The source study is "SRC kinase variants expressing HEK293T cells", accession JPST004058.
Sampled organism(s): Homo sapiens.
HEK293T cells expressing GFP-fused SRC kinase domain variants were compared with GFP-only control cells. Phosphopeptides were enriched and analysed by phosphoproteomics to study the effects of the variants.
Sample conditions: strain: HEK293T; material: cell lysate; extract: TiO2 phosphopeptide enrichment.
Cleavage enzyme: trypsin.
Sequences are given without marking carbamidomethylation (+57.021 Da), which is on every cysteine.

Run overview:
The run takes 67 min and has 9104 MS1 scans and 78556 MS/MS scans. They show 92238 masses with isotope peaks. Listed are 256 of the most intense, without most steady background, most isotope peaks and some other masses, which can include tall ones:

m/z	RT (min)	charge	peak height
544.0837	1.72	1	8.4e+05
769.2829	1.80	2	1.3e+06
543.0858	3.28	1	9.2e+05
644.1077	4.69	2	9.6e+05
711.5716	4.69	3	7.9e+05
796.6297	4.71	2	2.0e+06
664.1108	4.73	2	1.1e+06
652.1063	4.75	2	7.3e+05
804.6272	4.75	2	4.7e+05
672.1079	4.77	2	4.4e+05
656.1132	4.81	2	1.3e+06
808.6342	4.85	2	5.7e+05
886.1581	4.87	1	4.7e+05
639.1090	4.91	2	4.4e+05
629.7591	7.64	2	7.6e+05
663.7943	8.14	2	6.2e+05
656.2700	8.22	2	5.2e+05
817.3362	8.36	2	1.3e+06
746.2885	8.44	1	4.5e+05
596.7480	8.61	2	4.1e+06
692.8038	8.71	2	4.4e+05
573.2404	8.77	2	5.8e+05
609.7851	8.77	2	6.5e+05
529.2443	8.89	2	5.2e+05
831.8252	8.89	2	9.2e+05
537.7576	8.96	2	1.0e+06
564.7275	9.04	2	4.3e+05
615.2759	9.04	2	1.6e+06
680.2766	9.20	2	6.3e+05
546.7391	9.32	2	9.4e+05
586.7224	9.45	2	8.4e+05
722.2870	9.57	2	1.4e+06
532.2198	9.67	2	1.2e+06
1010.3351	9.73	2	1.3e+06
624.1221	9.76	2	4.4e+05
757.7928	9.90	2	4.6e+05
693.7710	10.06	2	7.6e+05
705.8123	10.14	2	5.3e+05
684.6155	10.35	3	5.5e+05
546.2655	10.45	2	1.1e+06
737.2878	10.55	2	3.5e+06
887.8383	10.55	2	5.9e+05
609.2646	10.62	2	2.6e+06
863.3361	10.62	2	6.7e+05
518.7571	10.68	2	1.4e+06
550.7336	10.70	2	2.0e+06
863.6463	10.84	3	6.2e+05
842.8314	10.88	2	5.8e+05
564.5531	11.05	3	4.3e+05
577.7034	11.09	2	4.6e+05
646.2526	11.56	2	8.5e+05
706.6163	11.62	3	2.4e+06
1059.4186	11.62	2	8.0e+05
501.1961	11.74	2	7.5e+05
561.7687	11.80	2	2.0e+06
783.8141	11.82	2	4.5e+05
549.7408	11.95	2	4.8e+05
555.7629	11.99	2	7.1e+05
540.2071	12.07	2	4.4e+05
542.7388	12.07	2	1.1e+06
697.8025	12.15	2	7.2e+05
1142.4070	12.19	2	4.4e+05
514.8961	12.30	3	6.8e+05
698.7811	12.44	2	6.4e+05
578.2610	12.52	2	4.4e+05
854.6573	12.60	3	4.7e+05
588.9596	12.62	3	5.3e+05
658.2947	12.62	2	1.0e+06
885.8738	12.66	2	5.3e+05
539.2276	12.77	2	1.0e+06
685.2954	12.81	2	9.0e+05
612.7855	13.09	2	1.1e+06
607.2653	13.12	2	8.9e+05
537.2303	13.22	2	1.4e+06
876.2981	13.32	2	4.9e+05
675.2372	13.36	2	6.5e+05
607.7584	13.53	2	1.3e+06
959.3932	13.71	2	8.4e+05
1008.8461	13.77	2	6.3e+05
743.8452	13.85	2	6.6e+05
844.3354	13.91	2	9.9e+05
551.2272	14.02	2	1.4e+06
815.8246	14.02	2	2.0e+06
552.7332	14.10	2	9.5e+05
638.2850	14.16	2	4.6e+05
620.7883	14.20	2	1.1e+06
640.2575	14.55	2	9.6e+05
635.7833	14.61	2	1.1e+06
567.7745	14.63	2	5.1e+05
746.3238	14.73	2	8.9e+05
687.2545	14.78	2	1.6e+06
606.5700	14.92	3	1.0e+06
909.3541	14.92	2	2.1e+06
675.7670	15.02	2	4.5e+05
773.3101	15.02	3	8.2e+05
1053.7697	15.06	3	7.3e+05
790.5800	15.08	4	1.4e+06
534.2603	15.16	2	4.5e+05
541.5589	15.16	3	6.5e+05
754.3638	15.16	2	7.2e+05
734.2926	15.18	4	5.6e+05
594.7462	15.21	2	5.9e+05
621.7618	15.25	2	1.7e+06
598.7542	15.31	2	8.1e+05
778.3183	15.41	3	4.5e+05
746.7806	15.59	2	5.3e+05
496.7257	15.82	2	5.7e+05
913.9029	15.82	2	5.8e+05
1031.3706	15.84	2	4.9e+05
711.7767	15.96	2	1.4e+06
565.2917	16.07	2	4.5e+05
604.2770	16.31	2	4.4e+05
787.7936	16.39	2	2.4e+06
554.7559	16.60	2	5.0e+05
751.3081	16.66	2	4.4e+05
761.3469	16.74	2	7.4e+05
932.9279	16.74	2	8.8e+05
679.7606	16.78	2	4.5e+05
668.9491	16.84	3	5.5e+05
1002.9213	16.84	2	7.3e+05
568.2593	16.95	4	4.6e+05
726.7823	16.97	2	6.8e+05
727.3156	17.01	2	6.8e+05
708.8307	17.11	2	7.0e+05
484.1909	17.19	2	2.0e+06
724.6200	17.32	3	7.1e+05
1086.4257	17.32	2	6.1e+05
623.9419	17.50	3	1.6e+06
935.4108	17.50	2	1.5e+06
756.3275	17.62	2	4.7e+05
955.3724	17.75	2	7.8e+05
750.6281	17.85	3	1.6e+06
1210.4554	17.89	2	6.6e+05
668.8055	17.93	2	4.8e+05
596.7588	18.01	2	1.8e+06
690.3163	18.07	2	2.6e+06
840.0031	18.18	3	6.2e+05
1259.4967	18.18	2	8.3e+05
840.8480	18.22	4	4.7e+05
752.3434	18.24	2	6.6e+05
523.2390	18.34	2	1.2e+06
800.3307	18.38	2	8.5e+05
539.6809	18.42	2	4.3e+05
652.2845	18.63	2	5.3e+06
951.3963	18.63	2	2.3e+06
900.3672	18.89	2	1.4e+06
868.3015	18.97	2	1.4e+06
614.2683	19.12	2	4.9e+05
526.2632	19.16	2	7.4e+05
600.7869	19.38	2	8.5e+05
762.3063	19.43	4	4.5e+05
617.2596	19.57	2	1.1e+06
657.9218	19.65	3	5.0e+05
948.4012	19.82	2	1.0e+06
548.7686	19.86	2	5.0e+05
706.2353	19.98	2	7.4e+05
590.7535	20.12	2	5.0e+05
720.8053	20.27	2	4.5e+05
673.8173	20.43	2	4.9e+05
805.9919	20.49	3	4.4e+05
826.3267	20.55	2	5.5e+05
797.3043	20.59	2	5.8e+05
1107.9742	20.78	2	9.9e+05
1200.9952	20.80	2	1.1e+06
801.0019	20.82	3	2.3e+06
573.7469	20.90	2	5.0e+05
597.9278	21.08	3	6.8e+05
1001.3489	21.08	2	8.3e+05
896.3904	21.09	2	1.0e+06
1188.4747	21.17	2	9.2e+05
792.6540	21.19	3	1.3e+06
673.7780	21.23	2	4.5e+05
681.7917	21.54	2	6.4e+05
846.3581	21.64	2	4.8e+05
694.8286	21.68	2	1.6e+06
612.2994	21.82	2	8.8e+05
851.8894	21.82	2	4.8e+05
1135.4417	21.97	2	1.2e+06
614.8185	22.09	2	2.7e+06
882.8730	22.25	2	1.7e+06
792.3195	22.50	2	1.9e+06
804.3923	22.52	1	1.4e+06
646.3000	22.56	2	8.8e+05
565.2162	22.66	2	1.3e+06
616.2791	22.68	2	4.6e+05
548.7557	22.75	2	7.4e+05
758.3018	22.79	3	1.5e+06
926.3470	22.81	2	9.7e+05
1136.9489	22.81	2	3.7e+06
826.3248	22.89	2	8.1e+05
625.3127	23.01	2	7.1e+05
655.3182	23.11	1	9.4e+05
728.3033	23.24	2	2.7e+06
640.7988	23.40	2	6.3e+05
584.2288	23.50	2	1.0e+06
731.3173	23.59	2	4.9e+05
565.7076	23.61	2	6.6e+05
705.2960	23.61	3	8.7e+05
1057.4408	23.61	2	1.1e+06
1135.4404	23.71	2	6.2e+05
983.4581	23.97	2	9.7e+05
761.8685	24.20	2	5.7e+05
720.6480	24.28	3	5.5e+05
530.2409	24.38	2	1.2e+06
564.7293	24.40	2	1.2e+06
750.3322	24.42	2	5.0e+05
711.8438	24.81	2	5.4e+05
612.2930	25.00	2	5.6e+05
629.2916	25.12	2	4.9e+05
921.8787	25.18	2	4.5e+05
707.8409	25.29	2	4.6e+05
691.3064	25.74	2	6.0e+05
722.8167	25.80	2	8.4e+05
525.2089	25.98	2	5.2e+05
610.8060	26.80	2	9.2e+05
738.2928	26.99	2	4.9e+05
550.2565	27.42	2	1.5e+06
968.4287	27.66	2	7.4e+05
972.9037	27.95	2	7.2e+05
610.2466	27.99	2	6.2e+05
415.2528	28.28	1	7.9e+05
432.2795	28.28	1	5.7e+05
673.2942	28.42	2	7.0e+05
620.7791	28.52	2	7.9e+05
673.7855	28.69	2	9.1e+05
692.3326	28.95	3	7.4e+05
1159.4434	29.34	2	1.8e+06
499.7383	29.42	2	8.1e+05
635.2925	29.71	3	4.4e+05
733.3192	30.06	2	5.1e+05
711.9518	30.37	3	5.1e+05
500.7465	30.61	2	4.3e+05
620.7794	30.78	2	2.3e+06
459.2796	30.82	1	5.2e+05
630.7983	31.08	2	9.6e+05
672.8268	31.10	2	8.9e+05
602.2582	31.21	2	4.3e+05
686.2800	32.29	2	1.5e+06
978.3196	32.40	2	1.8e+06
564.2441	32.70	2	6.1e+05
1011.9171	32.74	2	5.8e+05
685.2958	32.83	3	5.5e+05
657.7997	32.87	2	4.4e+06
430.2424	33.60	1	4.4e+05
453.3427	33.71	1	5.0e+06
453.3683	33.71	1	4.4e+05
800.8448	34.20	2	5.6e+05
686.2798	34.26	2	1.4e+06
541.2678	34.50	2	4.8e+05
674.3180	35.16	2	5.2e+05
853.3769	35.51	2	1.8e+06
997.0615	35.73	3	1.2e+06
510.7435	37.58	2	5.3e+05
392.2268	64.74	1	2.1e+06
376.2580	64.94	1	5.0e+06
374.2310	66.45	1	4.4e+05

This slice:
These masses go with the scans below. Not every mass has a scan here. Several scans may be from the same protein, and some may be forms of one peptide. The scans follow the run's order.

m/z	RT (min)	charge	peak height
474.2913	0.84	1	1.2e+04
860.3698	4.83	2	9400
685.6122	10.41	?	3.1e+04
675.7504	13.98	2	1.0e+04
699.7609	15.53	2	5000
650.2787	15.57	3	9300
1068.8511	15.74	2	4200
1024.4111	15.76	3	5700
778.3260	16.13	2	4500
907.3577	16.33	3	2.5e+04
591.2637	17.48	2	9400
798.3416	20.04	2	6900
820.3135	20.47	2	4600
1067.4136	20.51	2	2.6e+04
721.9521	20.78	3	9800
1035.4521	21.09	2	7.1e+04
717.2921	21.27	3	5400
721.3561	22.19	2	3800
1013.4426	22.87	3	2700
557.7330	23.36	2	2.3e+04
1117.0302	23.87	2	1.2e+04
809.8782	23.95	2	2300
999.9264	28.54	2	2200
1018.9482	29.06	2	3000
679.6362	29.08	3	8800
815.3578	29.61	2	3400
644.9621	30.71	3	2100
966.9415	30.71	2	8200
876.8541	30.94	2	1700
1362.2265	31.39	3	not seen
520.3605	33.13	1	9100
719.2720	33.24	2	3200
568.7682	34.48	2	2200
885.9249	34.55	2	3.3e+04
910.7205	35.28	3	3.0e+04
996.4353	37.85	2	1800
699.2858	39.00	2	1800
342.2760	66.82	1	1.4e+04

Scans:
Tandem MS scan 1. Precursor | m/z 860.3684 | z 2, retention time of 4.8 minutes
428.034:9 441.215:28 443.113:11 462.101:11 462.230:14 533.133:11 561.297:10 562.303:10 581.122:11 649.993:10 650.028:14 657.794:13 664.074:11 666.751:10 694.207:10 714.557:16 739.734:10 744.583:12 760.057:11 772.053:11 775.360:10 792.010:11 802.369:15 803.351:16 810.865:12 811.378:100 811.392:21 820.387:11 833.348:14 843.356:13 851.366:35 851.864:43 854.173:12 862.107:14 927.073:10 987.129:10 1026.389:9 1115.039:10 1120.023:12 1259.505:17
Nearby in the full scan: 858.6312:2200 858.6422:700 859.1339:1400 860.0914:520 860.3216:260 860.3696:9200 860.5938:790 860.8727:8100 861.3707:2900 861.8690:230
Likeliest peptide: RTNS[Phospho]TGGSSGSSVGGGSGK 0.25 or RTNSTGGS[Phospho]SGSSVGGGSGK 0.10 or RTNSTGGSS[Phospho]GSSVGGGSGK 0.05 or RT[Phospho]NSTGGSSGSSVGGGSGK 0.05
Too few site-determining ions to place the modification firmly.
Marked peaks (best match): [(441.215, "b4-H3PO4"), (462.230, "y6"), (561.297, "y7"), (775.360, "y10-NH3"), (811.378, "parent-H3PO4++"), (851.366, "parent-H2O++"), (851.864, "parent-NH3++")]

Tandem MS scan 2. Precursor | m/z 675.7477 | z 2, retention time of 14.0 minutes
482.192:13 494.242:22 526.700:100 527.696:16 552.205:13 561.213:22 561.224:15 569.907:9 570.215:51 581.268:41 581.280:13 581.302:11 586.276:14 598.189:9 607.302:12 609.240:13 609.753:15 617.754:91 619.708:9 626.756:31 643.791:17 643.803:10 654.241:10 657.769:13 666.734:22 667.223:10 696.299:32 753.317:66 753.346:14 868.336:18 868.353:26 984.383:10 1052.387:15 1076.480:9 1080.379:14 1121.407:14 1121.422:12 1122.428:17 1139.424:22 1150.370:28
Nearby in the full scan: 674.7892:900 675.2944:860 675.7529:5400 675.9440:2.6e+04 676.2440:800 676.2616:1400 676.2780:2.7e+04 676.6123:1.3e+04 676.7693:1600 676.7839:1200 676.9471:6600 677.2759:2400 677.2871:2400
Likeliest peptide: LSS[Phospho]DDGDSSTMR 0.98
Marked peaks: [(494.242, "y4"), (526.700, "y10-H3PO4++"), (570.215, "y11-H3PO4++"), (581.268, "y5"), (626.756, "parent-H3PO4++"), (666.734, "parent-H2O++"), (667.223, "parent-NH3++"), (696.299, "y6"), (753.317, "y7"), (868.353, "y8"), (1052.387, "y10-H3PO4"), (1139.424, "y11-H3PO4"), (1150.370, "y10")]

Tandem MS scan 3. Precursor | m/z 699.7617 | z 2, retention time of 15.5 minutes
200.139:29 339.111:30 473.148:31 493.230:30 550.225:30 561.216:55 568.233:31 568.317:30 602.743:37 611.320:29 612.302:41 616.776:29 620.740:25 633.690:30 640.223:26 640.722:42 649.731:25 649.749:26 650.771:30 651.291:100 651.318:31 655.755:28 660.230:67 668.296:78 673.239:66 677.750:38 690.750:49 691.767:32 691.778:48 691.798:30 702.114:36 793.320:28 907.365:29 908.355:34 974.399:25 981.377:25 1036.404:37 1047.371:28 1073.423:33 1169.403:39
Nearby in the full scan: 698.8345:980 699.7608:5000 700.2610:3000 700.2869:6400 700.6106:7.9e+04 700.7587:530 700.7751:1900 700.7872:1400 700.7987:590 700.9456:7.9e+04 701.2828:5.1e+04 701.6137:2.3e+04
Likeliest peptide: TQY[Phospho]EEHIY[Phospho]R 0.90
Marked peaks: [(473.148, "b3"), (640.223, "y8-H2O++"), (640.722, "y8-NH3++"), (650.771, "parent-H3PO4++"), (668.296, "y4"), (690.750, "parent-H2O++"), (908.355, "y6-H2O"), (981.377, "b7"), (1169.403, "y7")]

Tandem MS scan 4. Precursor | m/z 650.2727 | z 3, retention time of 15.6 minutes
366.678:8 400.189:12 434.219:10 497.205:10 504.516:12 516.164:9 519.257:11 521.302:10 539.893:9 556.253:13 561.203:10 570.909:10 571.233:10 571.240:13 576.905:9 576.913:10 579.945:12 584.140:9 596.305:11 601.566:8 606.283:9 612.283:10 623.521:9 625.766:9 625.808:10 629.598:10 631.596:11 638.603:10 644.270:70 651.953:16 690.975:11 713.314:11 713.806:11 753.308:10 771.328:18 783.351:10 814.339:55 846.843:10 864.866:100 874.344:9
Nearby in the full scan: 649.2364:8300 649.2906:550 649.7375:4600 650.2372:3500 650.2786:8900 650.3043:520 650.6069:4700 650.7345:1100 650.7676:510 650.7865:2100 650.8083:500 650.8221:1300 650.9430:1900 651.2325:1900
Likeliest peptide: GYTSDSEVY[Phospho]TDHGRPGK 0.90
Marked peaks: [(434.219, "y8++"), (576.913, "y15+++"), (644.270, "parent-H2O+++"), (713.314, "y12++"), (814.339, "y14++"), (864.866, "y15++")]

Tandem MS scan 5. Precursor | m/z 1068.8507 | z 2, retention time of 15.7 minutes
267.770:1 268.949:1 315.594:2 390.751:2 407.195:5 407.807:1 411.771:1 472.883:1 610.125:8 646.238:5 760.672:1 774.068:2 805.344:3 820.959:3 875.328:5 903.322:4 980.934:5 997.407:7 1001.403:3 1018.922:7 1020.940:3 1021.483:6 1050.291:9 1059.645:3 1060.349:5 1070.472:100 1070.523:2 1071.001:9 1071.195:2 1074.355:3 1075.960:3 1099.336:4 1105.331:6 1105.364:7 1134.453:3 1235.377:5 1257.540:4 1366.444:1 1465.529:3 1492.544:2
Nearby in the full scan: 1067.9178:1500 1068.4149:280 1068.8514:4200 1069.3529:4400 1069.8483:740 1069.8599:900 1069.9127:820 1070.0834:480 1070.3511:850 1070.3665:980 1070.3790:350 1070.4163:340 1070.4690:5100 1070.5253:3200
Likeliest peptide: GAEEEEEEEDDDS[Phospho]GEEMK 0.60
Marked peaks: [(407.195, "y3"), (875.328, "a8"), (903.322, "b8"), (1060.349, "parent-NH3++"), (1105.331, "y9")]

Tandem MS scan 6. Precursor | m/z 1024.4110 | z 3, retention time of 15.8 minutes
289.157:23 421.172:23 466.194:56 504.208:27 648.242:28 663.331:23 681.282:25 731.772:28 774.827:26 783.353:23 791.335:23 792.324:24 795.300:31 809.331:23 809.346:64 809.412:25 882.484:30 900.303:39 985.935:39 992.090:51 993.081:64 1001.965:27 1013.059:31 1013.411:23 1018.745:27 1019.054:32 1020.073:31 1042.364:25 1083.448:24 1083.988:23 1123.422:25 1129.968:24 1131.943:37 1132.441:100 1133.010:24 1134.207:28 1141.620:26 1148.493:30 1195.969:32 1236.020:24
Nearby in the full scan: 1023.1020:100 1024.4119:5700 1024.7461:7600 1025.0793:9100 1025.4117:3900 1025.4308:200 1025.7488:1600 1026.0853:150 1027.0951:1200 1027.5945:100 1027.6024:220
Likeliest peptide: QSSYSQQPYNNQGQQQNM[Oxidation]ESS[Phospho]GSQGGR 0.25 or QSSYSQQPYNNQGQQQNM[Oxidation]ES[Phospho]SGSQGGR 0.20 or QSSYSQQPYNNQGQQQNM[Oxidation]ESSGS[Phospho]QGGR 0.15
Too few site-determining ions to place the modification firmly.
Marked peaks (best match): [(289.157, "y3"), (466.194, "b4"), (681.282, "b6"), (774.827, "y15-H3PO4++"), (791.335, "b7-H2O"), (795.300, "y14++"), (809.346, "b7"), (1123.422, "y20-NH3++"), (1131.943, "y20++"), (1195.969, "y21++")]

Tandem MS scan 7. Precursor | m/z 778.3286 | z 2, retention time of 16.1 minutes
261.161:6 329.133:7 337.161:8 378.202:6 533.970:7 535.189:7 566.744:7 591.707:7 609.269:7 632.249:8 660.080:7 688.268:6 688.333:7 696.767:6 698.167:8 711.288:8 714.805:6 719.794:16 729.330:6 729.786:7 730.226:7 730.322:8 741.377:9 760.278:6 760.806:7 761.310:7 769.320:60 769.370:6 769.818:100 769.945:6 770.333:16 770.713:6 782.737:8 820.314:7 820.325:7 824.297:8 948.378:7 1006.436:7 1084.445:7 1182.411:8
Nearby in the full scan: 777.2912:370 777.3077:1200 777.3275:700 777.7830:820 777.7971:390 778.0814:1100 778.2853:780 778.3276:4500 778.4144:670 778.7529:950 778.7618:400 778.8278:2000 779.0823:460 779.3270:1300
Likeliest peptide: EEVNHY[Phospho]SNEINK 0.75 or EEVNHYS[Phospho]NEINK 0.15
Too few site-determining ions to place the modification firmly.
Marked peaks (best match): [(591.707, "b9++"), (609.269, "b5"), (696.767, "b11-NH3++"), (729.330, "parent-H3PO4++"), (769.320, "parent-H2O++"), (769.818, "parent-NH3++"), (1084.445, "y8"), (1182.411, "b9")]

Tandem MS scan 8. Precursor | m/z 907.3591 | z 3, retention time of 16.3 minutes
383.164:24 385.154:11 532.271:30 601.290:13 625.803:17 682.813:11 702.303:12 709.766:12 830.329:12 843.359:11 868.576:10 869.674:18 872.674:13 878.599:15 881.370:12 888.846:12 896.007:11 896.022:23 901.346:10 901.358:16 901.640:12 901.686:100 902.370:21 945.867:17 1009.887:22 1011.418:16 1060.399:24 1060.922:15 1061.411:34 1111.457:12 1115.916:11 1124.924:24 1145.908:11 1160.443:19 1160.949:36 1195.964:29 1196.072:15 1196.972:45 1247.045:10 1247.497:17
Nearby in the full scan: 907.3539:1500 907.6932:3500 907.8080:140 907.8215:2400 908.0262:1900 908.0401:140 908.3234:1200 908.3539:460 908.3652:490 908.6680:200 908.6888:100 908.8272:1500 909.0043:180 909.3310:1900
Likeliest peptide: NNTAAETEDDESDGEDRGGGTS[Phospho]GSLR 0.25 or NNTAAETEDDESDGEDRGGGTSGS[Phospho]LR 0.20 or NNTAAETEDDESDGEDRGGGT[Phospho]SGSLR 0.10 or NNTAAETEDDES[Phospho]DGEDRGGGTSGSLR 0.05
Too few site-determining ions to place the modification firmly.
Marked peaks (best match): [(383.164, "b4-H2O"), (702.303, "b7"), (830.329, "y16++"), (901.358, "parent-H2O+++"), (901.686, "parent-NH3+++"), (1009.887, "y19++"), (1011.418, "y20-H3PO4++"), (1060.399, "y20++"), (1061.411, "b10"), (1111.457, "y22-H3PO4++"), (1115.916, "y21-H2O++"), (1124.924, "y21++"), (1160.443, "y22++"), (1160.949, "y22++ isotope"), (1195.964, "y23++")]

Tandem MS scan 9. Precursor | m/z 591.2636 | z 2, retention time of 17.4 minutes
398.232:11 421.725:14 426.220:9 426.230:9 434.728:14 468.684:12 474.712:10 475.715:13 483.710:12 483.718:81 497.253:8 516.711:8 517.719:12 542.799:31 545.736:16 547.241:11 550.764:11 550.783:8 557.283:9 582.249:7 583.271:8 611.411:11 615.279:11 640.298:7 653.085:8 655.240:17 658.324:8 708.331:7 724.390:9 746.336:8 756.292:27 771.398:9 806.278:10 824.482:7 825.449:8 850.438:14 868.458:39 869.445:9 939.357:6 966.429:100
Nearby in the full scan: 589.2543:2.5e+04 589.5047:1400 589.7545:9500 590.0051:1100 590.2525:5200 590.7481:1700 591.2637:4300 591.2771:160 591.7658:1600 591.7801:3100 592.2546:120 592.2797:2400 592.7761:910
Likeliest peptide: SQPLTS[Phospho]PESR 0.65 or SQPLTSPES[Phospho]R 0.25
Too few site-determining ions to place the modification firmly.
Marked peaks (best match): [(426.230, "b4"), (434.728, "y8-H3PO4++"), (474.712, "y8-H2O++"), (483.718, "y8++"), (655.240, "y5"), (756.292, "y6"), (771.398, "y7-H3PO4"), (868.458, "y8-H3PO4"), (966.429, "y8")]

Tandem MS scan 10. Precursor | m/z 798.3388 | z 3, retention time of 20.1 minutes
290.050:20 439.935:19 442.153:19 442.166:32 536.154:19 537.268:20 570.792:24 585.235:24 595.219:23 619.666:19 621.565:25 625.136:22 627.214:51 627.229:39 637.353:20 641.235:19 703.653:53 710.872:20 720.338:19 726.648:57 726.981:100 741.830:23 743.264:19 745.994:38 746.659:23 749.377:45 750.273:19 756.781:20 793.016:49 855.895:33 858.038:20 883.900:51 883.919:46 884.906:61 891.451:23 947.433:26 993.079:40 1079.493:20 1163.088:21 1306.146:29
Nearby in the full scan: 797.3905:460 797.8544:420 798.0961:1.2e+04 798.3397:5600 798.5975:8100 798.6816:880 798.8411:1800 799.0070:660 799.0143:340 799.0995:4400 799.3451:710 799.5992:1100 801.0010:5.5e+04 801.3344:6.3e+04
Likeliest peptide: TGGPAY[Phospho]GPSSDVSTASETESEKR 0.55
Marked peaks: [(627.214, "b6"), (726.648, "y20+++"), (726.981, "y20+++ isotope"), (749.377, "y6"), (883.900, "y17++"), (947.433, "y8-H2O")]

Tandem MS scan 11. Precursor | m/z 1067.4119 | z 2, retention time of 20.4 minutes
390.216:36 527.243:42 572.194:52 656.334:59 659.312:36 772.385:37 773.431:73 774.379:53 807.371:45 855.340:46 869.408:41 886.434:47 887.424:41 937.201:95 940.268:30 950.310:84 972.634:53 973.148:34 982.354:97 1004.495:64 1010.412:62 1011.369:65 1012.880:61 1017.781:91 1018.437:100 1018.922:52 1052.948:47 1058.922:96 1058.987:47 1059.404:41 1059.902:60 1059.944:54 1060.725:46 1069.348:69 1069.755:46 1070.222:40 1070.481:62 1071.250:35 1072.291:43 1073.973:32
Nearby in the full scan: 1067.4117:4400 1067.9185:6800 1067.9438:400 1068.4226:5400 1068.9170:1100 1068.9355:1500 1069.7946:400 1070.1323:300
Likeliest peptide: IGGDAGTSLNSNDY[Phospho]GY[Phospho]GGQK 0.20 or IGGDAGTSLNS[Phospho]NDY[Phospho]GYGGQK 0.20 or IGGDAGTSLNS[Phospho]NDYGY[Phospho]GGQK 0.05
Too few site-determining ions to place the modification firmly.
Marked peaks (best match): [(659.312, "b8"), (772.385, "b9"), (869.408, "b10-NH3"), (886.434, "b10"), (982.354, "y18++"), (1018.437, "parent-H3PO4++"), (1070.481, "b12-NH3")]

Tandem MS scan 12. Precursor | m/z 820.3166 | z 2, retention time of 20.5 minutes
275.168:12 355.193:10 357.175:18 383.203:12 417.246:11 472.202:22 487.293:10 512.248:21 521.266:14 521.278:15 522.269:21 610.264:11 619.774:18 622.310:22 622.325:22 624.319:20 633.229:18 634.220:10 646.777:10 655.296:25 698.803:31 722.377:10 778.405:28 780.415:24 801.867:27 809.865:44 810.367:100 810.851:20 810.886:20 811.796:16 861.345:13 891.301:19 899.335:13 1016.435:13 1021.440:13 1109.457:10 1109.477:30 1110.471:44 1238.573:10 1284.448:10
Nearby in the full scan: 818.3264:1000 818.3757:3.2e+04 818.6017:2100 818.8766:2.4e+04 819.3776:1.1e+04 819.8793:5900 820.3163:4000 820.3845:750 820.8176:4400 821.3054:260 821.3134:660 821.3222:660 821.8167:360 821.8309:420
Likeliest peptide: NEIDNYEEDY[Phospho]QK 0.90
Marked peaks: [(275.168, "y2"), (357.175, "b3"), (472.202, "b4"), (633.229, "y4"), (811.796, "parent-NH3++"), (891.301, "y6")]

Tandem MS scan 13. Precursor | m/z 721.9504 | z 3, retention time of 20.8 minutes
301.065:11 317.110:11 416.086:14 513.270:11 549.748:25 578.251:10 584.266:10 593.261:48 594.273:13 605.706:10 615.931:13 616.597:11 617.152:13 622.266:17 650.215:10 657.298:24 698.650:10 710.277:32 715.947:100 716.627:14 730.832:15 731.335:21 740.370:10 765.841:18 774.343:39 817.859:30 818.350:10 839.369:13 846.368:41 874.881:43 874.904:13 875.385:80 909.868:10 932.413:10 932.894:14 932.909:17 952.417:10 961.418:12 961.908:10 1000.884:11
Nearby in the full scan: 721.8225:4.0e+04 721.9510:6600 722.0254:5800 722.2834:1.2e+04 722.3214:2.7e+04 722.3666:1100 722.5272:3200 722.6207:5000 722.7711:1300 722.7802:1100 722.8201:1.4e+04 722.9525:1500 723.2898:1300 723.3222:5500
Likeliest peptide: Y[Phospho]GDGGSSFQSTTGHCVHMR 0.99
Marked peaks: [(317.110, "int. DGGS"), (416.086, "b3"), (549.748, "y9++"), (584.266, "y10-H2O++"), (593.261, "y10++"), (617.152, "b6"), (657.298, "y11++"), (715.947, "parent-H2O+++"), (730.832, "y12++"), (731.335, "y12++ isotope"), (765.841, "y13-NH3++"), (774.343, "y13++"), (817.859, "y14++"), (839.369, "y6"), (846.368, "y15++"), (874.881, "y16++"), (875.385, "y16++ isotope"), (932.413, "y17++"), (932.909, "y17++ isotope")]

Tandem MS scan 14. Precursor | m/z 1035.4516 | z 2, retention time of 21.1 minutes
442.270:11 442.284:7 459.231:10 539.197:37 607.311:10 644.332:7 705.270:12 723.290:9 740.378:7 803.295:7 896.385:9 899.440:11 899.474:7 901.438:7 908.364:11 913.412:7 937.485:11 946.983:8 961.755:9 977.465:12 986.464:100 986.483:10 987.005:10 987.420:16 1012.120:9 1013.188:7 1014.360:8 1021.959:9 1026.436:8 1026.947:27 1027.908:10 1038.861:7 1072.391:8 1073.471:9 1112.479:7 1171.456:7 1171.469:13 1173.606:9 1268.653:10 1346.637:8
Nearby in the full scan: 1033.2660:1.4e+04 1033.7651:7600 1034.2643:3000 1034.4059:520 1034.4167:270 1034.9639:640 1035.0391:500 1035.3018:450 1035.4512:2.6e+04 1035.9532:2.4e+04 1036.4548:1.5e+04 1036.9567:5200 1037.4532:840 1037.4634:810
Likeliest peptide: RS[Phospho]SQPS[Phospho]PTAVPASDSPPTK 0.35 or RSS[Phospho]QPS[Phospho]PTAVPASDSPPTK 0.30 or RS[Phospho]SQPSPT[Phospho]AVPASDSPPTK 0.10 or RSS[Phospho]QPSPT[Phospho]AVPASDSPPTK 0.10
Too few site-determining ions to place the modification firmly.
Marked peaks (best match): [(442.270, "y4"), (539.197, "b4"), (644.332, "y6"), (705.270, "b6-H3PO4"), (899.440, "y9"), (913.412, "b18-H3PO4++"), (986.464, "parent-H3PO4++"), (1026.436, "parent-H2O++"), (1026.947, "parent-NH3++"), (1072.391, "b9"), (1073.471, "b10-H3PO4"), (1171.456, "b10")]

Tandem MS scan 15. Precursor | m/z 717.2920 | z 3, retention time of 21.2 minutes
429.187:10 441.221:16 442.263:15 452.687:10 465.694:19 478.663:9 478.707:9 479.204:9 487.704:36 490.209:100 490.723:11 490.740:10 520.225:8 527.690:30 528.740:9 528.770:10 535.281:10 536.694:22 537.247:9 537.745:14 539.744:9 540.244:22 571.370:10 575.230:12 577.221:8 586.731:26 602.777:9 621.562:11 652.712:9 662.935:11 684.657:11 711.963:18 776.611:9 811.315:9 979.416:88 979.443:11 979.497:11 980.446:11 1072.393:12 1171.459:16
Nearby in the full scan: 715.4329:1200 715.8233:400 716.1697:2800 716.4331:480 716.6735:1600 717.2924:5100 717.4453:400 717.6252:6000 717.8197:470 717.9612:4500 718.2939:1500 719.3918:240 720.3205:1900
Likeliest peptide: RSS[Phospho]QPS[Phospho]PTAVPASDS[Phospho]PPTK 0.35 or RS[Phospho]SQPS[Phospho]PTAVPASDS[Phospho]PPTK 0.30 or RSS[Phospho]QPS[Phospho]PTAVPAS[Phospho]DSPPTK 0.05 or RS[Phospho]SQPS[Phospho]PTAVPAS[Phospho]DSPPTK 0.05
Too few site-determining ions to place the modification firmly.
Marked peaks (best match): [(441.221, "b4-H3PO4"), (442.263, "y4"), (487.704, "b9-H3PO4++"), (490.209, "y9++"), (527.690, "b9-H2O++"), (536.694, "b9++"), (537.247, "b10-H3PO4++"), (539.744, "y10++"), (577.221, "b10-H2O++"), (811.315, "y7"), (979.416, "y9"), (1072.393, "b9"), (1171.459, "b10")]

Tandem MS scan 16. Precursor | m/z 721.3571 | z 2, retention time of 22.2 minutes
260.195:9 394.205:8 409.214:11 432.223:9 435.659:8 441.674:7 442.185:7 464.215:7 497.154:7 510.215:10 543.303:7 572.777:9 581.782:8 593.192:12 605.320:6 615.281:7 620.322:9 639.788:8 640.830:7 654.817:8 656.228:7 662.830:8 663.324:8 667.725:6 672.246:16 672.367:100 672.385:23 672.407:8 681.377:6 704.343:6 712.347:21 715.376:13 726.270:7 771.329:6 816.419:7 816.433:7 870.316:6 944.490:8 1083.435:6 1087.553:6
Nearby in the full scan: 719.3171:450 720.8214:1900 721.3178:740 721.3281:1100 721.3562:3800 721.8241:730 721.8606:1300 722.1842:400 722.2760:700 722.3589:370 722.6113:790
Likeliest peptide: RTNSSSSS[Phospho]PVVLK 0.15 or RTNSSS[Phospho]SSPVVLK 0.10 or RTNSS[Phospho]SSSPVVLK 0.10 or RTNS[Phospho]SSSSPVVLK 0.10
Too few site-determining ions to place the modification firmly.
Marked peaks (best match): [(260.195, "y2"), (435.659, "b8-NH3++"), (615.281, "b6-H2O"), (639.788, "b12-NH3++"), (672.367, "parent-H3PO4++"), (712.347, "parent-H2O++"), (1083.435, "b10")]

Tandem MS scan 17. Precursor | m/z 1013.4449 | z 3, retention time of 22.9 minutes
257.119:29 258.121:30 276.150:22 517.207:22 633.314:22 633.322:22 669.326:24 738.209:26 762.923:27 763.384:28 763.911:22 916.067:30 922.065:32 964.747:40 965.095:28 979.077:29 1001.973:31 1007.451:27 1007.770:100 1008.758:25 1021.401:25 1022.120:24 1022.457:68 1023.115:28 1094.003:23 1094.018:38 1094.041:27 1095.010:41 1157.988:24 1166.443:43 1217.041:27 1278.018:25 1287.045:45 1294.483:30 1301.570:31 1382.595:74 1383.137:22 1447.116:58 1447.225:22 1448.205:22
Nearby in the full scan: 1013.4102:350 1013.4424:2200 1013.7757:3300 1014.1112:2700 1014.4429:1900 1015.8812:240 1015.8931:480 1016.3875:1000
Likeliest peptide: APQTAPSAQQQRPYGYEQGQYGNY[Phospho]QQ 0.35 or APQTAPSAQQQRPYGYEQGQY[Phospho]GNYQQ 0.20
Too few site-determining ions to place the modification firmly.
Marked peaks (best match): [(1007.451, "parent-H2O+++"), (1007.770, "parent-NH3+++"), (1021.401, "y16-NH3++"), (1094.018, "b20++"), (1157.988, "y18++"), (1294.483, "y10"), (1382.595, "b24++")]

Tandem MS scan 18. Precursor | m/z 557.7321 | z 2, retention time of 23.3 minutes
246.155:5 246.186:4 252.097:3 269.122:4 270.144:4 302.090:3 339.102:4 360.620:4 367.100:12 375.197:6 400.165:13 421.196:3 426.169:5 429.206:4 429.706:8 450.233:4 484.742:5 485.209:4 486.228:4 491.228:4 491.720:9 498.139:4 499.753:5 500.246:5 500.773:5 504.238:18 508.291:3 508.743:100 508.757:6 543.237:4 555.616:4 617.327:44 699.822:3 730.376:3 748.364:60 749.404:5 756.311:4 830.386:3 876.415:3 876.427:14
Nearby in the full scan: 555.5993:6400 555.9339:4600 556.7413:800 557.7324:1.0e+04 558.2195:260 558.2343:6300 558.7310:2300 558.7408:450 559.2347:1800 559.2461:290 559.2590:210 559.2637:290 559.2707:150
Likeliest peptide: S[Phospho]AQMLEEAR 0.99
Marked peaks: [(246.155, "y2"), (269.122, "b3-H3PO4"), (339.102, "a3"), (367.100, "b3"), (375.197, "y3"), (400.165, "b4-H3PO4"), (429.706, "y7-H2O++"), (486.228, "y4-H2O"), (498.139, "b4"), (504.238, "y4"), (508.743, "parent-H3PO4++"), (617.327, "y5"), (748.364, "y6"), (876.427, "y7")]

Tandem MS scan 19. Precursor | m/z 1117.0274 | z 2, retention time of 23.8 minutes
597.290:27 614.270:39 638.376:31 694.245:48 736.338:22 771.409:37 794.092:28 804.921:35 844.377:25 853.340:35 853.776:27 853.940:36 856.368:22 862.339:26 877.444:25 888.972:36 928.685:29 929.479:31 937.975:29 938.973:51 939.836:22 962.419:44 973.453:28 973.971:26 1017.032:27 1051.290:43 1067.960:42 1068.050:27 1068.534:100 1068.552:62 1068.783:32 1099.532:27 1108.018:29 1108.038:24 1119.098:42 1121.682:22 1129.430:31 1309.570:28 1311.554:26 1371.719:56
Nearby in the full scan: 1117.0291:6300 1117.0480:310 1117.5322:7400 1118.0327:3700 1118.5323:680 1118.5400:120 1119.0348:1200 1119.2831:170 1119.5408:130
Likeliest peptide: ESAAPAS[Phospho]PAPSPAPSPTPAPPQK 0.55
Marked peaks: [(694.245, "b7"), (804.921, "y17-H3PO4++"), (862.339, "b9"), (888.972, "y19-H3PO4++"), (1068.050, "parent-H3PO4++"), (1068.552, "parent-H3PO4++ isotope"), (1108.018, "parent-H2O++"), (1311.554, "b14"), (1371.719, "y14")]

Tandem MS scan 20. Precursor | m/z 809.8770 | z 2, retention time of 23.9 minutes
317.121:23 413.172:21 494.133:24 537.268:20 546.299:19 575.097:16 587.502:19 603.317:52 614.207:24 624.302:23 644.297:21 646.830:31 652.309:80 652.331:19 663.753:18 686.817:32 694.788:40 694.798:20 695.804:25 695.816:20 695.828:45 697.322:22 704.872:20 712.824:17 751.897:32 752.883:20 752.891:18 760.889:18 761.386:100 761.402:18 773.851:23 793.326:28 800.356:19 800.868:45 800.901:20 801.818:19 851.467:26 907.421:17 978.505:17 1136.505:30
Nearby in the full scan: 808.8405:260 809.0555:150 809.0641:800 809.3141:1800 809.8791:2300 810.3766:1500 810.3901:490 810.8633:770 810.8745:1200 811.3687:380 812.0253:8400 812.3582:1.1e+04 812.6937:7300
Likeliest peptide: LDSPAGTALS[Phospho]PSGHTK 0.30 or LDSPAGTALSPS[Phospho]GHTK 0.25 or LDSPAGTALSPSGHT[Phospho]K 0.05
Too few site-determining ions to place the modification firmly.
Marked peaks (best match): [(603.317, "y13-H3PO4++"), (624.302, "b7-H2O"), (646.830, "y14-H3PO4++"), (652.309, "y13++"), (686.817, "y14-H2O++"), (695.828, "y14++"), (760.889, "parent-H3PO4++"), (793.326, "y7"), (800.868, "parent-H2O++")]

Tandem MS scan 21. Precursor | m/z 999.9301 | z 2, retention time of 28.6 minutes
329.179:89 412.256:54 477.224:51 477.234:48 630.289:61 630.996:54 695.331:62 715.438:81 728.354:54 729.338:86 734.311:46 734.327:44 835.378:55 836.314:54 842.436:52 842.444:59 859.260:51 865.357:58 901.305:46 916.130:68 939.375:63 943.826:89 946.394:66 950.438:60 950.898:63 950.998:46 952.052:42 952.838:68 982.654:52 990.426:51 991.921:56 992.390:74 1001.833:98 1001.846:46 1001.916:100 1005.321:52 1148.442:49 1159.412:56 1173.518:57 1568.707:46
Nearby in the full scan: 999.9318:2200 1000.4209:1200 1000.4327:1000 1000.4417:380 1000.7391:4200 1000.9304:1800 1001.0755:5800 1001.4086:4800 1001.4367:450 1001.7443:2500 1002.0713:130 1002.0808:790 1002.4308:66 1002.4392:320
Likeliest peptide: GALSENGVIGEAS[Phospho]PCGSEGK 0.90
Marked peaks: [(329.179, "b4"), (477.234, "y5"), (728.354, "b8"), (734.311, "y7"), (901.305, "y8"), (1173.518, "y12-H3PO4"), (1568.707, "b17-H3PO4")]

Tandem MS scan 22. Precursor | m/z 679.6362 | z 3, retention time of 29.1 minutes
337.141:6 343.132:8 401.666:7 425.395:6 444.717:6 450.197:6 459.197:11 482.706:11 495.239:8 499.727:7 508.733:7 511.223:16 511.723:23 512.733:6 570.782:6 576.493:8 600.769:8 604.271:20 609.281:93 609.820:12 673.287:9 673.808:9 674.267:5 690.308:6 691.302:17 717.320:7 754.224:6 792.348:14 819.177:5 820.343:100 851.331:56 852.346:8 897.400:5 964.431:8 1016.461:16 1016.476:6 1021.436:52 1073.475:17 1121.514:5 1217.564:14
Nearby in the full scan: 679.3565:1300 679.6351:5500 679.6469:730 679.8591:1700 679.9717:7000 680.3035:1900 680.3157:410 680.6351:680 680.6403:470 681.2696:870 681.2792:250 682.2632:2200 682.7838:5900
Likeliest peptide: RSDSASSEPVGIY[Phospho]QGFEK 0.90
Marked peaks: [(401.666, "b8-H2O++"), (450.197, "b9-H2O++"), (459.197, "b9++"), (482.706, "y7++"), (499.727, "b10-H2O++"), (508.733, "b10++"), (511.223, "y8++"), (600.769, "y10-NH3++"), (604.271, "b6"), (609.281, "y10++"), (673.287, "b7-H2O"), (673.808, "y11++"), (674.267, "b7-NH3"), (691.302, "b7"), (717.320, "y12++"), (792.348, "a8"), (820.343, "b8"), (851.331, "y6"), (897.400, "y16++"), (964.431, "y7"), (1016.461, "b10"), (1021.436, "y8"), (1073.475, "b11"), (1217.564, "y10")]

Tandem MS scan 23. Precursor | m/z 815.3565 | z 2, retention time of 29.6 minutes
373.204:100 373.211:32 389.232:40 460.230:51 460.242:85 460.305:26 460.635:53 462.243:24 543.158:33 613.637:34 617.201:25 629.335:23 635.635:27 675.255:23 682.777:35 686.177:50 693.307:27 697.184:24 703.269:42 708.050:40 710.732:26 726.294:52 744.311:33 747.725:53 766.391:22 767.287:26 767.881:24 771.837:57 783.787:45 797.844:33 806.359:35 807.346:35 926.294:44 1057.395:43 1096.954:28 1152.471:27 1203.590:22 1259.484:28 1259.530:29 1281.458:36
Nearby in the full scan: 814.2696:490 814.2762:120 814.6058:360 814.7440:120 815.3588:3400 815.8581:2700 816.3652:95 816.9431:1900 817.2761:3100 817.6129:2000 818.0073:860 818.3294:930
Likeliest peptide: SPY[Phospho]DGNETLLSPEK 0.90
Marked peaks: [(373.211, "y3"), (460.242, "y4"), (543.158, "b4"), (697.184, "b6-NH3"), (771.837, "y13++"), (806.359, "parent-H2O++"), (926.294, "b8-H2O"), (1057.395, "b9"), (1152.471, "b10-H2O")]

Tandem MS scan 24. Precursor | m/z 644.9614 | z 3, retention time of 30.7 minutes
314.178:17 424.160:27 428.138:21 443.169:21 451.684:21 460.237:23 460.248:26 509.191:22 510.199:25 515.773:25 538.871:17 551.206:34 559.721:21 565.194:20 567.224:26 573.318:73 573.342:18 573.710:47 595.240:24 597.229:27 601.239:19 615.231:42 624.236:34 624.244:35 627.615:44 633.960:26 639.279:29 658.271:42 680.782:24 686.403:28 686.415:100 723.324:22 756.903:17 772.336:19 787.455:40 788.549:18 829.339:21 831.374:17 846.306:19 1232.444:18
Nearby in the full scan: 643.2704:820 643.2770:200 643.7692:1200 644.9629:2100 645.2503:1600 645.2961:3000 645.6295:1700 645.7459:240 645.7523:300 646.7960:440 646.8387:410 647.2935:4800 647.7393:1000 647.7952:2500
Likeliest peptide: FRSPY[Phospho]DGNETLLSPEK 0.90 or FRS[Phospho]PYDGNETLLSPEK 0.10
Too few site-determining ions to place the modification firmly.
Marked peaks (best match): [(443.169, "b7-H2O++"), (460.237, "y4"), (509.191, "b8++"), (515.773, "y9++"), (565.194, "b9-NH3++"), (573.318, "y5"), (573.710, "b9++"), (615.231, "b10-H2O++"), (624.236, "b10++"), (639.279, "parent-NH3+++"), (680.782, "b11++"), (686.403, "y6"), (723.324, "y12++"), (772.336, "b13-NH3++"), (787.455, "y7"), (846.306, "b6")]

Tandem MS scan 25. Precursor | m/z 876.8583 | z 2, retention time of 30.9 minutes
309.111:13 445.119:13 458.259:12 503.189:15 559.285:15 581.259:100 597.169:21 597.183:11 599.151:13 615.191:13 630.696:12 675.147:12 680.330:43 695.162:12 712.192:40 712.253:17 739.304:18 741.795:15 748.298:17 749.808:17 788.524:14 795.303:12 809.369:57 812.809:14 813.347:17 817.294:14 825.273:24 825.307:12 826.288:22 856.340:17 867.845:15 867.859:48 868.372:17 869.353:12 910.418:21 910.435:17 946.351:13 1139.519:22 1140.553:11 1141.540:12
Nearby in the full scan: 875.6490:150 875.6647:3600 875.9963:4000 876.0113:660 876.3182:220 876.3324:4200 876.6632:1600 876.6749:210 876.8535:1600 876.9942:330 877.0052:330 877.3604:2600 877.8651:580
Likeliest peptide: EQNY[Phospho]DLTEVSESMK 0.90
Marked peaks: [(581.259, "y5"), (597.169, "b4-H2O"), (680.330, "y6"), (712.192, "b5-H2O"), (739.304, "y12-H2O++"), (748.298, "y12++"), (809.369, "y7"), (825.273, "b6-H2O"), (867.845, "parent-H2O++"), (910.418, "y8")]

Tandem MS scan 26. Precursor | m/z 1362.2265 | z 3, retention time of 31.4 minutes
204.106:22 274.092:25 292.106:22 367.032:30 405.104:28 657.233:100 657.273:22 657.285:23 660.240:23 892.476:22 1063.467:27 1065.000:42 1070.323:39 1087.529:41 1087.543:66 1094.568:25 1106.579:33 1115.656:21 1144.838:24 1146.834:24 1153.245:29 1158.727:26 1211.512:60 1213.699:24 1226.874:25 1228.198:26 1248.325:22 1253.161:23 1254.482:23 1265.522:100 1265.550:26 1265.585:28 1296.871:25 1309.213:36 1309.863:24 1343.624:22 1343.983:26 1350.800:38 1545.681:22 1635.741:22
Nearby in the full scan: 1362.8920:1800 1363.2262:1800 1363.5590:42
Likeliest peptide: none found

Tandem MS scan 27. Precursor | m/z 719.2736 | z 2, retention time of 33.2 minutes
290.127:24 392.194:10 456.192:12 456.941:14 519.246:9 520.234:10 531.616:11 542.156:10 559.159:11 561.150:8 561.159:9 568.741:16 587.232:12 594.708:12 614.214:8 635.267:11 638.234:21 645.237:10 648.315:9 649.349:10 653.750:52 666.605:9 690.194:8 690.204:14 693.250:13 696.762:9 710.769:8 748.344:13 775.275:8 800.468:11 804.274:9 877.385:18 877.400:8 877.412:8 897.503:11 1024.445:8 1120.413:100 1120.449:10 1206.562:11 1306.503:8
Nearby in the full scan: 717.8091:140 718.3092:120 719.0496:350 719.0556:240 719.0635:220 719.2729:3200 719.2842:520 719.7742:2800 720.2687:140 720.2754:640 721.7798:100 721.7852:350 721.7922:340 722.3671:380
Likeliest peptide: MWY[Phospho]ELDEESR 0.99
Marked peaks: [(290.127, "a2"), (520.234, "y4"), (559.159, "int. WY[Phospho]E"), (561.159, "b3"), (635.267, "y5"), (645.237, "y9-NH3++"), (653.750, "y9++"), (690.204, "b4"), (748.344, "y6"), (877.385, "y7"), (1120.413, "y8"), (1306.503, "y9")]

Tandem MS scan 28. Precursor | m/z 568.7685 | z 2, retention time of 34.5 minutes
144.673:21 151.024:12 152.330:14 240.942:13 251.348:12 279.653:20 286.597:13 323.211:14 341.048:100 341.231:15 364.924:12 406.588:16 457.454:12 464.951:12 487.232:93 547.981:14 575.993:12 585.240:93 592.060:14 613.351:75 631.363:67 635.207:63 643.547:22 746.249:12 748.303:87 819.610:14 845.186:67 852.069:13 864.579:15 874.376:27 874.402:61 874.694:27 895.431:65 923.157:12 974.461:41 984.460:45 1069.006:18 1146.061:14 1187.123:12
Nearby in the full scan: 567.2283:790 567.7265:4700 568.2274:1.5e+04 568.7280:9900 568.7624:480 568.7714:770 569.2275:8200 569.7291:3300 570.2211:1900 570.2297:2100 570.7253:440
Likeliest peptide: YVY[Phospho]ELLEK 0.99
Marked peaks: [(487.232, "y7++"), (613.351, "y5-H2O"), (631.363, "y5"), (635.207, "b4"), (748.303, "b5"), (874.402, "y6")]

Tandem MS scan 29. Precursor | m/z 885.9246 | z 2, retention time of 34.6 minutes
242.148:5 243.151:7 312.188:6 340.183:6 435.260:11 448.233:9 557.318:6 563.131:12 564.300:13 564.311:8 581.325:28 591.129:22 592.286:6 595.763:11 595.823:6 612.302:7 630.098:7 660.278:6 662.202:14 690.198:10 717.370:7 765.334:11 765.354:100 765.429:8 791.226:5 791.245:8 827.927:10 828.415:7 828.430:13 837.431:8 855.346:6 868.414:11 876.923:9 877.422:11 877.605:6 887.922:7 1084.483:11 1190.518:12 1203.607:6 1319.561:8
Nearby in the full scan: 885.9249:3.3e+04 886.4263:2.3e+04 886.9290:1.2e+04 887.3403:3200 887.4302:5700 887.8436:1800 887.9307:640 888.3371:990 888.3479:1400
Likeliest peptide: QLPLEPESPS[Phospho]GQVGPR 0.35 or QLPLEPES[Phospho]PSGQVGPR 0.25
Too few site-determining ions to place the modification firmly.
Marked peaks (best match): [(242.148, "b2"), (435.260, "b4-NH3"), (564.300, "b5-NH3"), (581.325, "b5"), (595.763, "y11++"), (660.278, "y12++"), (765.354, "y14++"), (876.923, "parent-H2O++"), (877.422, "parent-H2O++ isotope"), (1190.518, "y11"), (1319.561, "y12")]

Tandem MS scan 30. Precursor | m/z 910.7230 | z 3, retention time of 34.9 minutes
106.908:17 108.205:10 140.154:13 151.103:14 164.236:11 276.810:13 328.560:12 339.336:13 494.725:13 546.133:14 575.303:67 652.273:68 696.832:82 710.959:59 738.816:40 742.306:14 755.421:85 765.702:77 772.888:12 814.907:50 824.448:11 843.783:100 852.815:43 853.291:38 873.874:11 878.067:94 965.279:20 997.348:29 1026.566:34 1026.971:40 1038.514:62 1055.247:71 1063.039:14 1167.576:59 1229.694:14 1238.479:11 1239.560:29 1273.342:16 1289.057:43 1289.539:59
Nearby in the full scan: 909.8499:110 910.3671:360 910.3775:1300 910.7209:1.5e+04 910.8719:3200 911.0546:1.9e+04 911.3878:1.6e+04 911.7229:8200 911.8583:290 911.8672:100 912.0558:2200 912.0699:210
Likeliest peptide: no confident match

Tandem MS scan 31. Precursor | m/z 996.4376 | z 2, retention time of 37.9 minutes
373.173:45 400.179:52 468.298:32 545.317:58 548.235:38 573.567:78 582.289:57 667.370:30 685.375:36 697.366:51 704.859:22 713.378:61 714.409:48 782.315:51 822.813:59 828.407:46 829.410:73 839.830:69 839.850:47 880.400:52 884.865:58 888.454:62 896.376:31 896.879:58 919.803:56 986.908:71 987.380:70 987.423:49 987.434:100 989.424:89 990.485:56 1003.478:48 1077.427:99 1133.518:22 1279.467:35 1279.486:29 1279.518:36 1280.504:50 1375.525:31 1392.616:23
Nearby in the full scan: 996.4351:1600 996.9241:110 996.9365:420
Likeliest peptide: SLLDGNIDSSQY[Phospho]EDSLR 0.45 or SLLDGNIDSSQYEDS[Phospho]LR 0.40
Too few site-determining ions to place the modification firmly.
Marked peaks (best match): [(400.179, "int. LDGN"), (582.289, "b6-H2O"), (713.378, "b7"), (782.315, "y13++"), (828.407, "b8"), (839.830, "y14++"), (896.376, "y15++"), (896.879, "y15++ isotope"), (987.423, "parent-H2O++"), (1077.427, "y8"), (1279.486, "y10"), (1375.525, "y11-NH3")]

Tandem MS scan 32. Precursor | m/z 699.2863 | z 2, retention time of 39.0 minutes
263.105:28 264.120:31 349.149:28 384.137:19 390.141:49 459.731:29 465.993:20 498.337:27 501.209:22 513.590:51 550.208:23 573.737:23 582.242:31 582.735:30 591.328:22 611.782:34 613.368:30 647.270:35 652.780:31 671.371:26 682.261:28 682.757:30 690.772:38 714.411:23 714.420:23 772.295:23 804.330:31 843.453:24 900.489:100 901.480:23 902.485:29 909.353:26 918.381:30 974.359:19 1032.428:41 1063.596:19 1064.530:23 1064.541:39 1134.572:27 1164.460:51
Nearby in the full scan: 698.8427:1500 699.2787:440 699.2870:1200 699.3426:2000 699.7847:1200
Likeliest peptide: SFMNNWEVY[Phospho]K 0.99
Marked peaks: [(390.141, "y2"), (582.242, "y8++"), (690.772, "parent-NH3++"), (804.330, "y5"), (909.353, "b7"), (918.381, "y6"), (1032.428, "y7")]

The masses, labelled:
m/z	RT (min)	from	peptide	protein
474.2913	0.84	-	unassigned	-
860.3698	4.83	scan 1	RTNS[Phospho]TGGSSGSSVGGGSGK (only a guess)	ERC1, if the peptide is right
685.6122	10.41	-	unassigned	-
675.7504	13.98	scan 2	LSS[Phospho]DDGDSSTMR	NIPBL
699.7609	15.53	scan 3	TQY[Phospho]EEHIY[Phospho]R	SIN3A
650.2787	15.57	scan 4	GYTSDSEVY[Phospho]TDHGRPGK	GBF1
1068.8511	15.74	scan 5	GAEEEEEEEDDDS[Phospho]GEEMK (uncertain)	DMTN, if the peptide is right
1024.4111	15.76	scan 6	QSSYSQQPYNNQGQQQNM[Oxidation]ESS[Phospho]GSQGGR (only a guess)	TAF15, if the peptide is right
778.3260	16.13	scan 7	EEVNHY[Phospho]SNEINK (site uncertain)	POLR1A
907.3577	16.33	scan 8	NNTAAETEDDESDGEDRGGGTS[Phospho]GSLR (only a guess)	NIPBL, if the peptide is right
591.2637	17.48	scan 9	SQPLTS[Phospho]PESR (site uncertain)	UTRN
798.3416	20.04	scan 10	TGGPAY[Phospho]GPSSDVSTASETESEKR (uncertain)	FXR2, if the peptide is right
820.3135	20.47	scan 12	NEIDNYEEDY[Phospho]QK	SPTBN1
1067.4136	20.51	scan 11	IGGDAGTSLNSNDY[Phospho]GY[Phospho]GGQK (only a guess)	FUBP1, if the peptide is right
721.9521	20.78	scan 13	Y[Phospho]GDGGSSFQSTTGHCVHMR	HNRNPH2
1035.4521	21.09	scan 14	RS[Phospho]SQPS[Phospho]PTAVPASDSPPTK (site uncertain)	MAP7D1
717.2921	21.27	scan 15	RSS[Phospho]QPS[Phospho]PTAVPASDS[Phospho]PPTK (only a guess)	MAP7D1, if the peptide is right
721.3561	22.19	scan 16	RTNSSSSS[Phospho]PVVLK (only a guess)	EMSY, if the peptide is right
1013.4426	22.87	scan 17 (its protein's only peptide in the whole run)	APQTAPSAQQQRPYGYEQGQYGNY[Phospho]QQ (only a guess)	SS18L1, if the peptide is right (rests on one peptide)
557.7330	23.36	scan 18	S[Phospho]AQMLEEAR	ERC1
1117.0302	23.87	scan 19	ESAAPAS[Phospho]PAPSPAPSPTPAPPQK (uncertain)	MAP7D1, if the peptide is right
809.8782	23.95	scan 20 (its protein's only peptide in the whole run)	LDSPAGTALS[Phospho]PSGHTK (only a guess)	PYCR1, if the peptide is right (rests on one peptide)
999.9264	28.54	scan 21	GALSENGVIGEAS[Phospho]PCGSEGK	CECR2
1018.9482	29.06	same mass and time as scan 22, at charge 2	RSDSASSEPVGIY[Phospho]QGFEK	PRKCD
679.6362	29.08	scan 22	RSDSASSEPVGIY[Phospho]QGFEK	PRKCD
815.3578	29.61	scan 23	SPY[Phospho]DGNETLLSPEK	QTRT1
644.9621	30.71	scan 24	FRSPY[Phospho]DGNETLLSPEK (site uncertain)	QTRT1
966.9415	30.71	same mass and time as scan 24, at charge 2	FRSPY[Phospho]DGNETLLSPEK (site uncertain)	QTRT1
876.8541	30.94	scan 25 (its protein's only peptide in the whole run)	EQNY[Phospho]DLTEVSESMK	ECD (rests on one peptide)
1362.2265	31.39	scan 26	unassigned	-
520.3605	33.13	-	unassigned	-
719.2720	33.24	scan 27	MWY[Phospho]ELDEESR	POLR1A
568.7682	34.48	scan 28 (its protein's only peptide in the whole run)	YVY[Phospho]ELLEK	ARB2A (rests on one peptide)
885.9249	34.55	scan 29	QLPLEPESPS[Phospho]GQVGPR (only a guess)	MAP7D1, if the peptide is right
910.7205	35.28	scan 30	unassigned	-
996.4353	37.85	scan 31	SLLDGNIDSSQY[Phospho]EDSLR (site uncertain)	SIN3A
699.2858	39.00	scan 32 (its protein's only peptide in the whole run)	SFMNNWEVY[Phospho]K	PFKM (rests on one peptide)
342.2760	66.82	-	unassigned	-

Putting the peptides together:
- Scans 3 and 31: 2 peptides of Paired amphipathic helix protein Sin3a (SIN3A, Q96ST3). These scans cover residues 603-611 and 968-984 of its 1273 residues.
- Scans 7 and 27: 2 peptides of DNA-directed RNA polymerase I subunit RPA1 (POLR1A, O95602). These scans cover residues 867-878 and 1123-1132 of its 1720 residues.
- Scans 23 and 24: 2 peptides of Queuine tRNA-ribosyltransferase catalytic subunit 1 (QTRT1, Q9BXR0). These scans cover residues 127-142 of its 403 residues.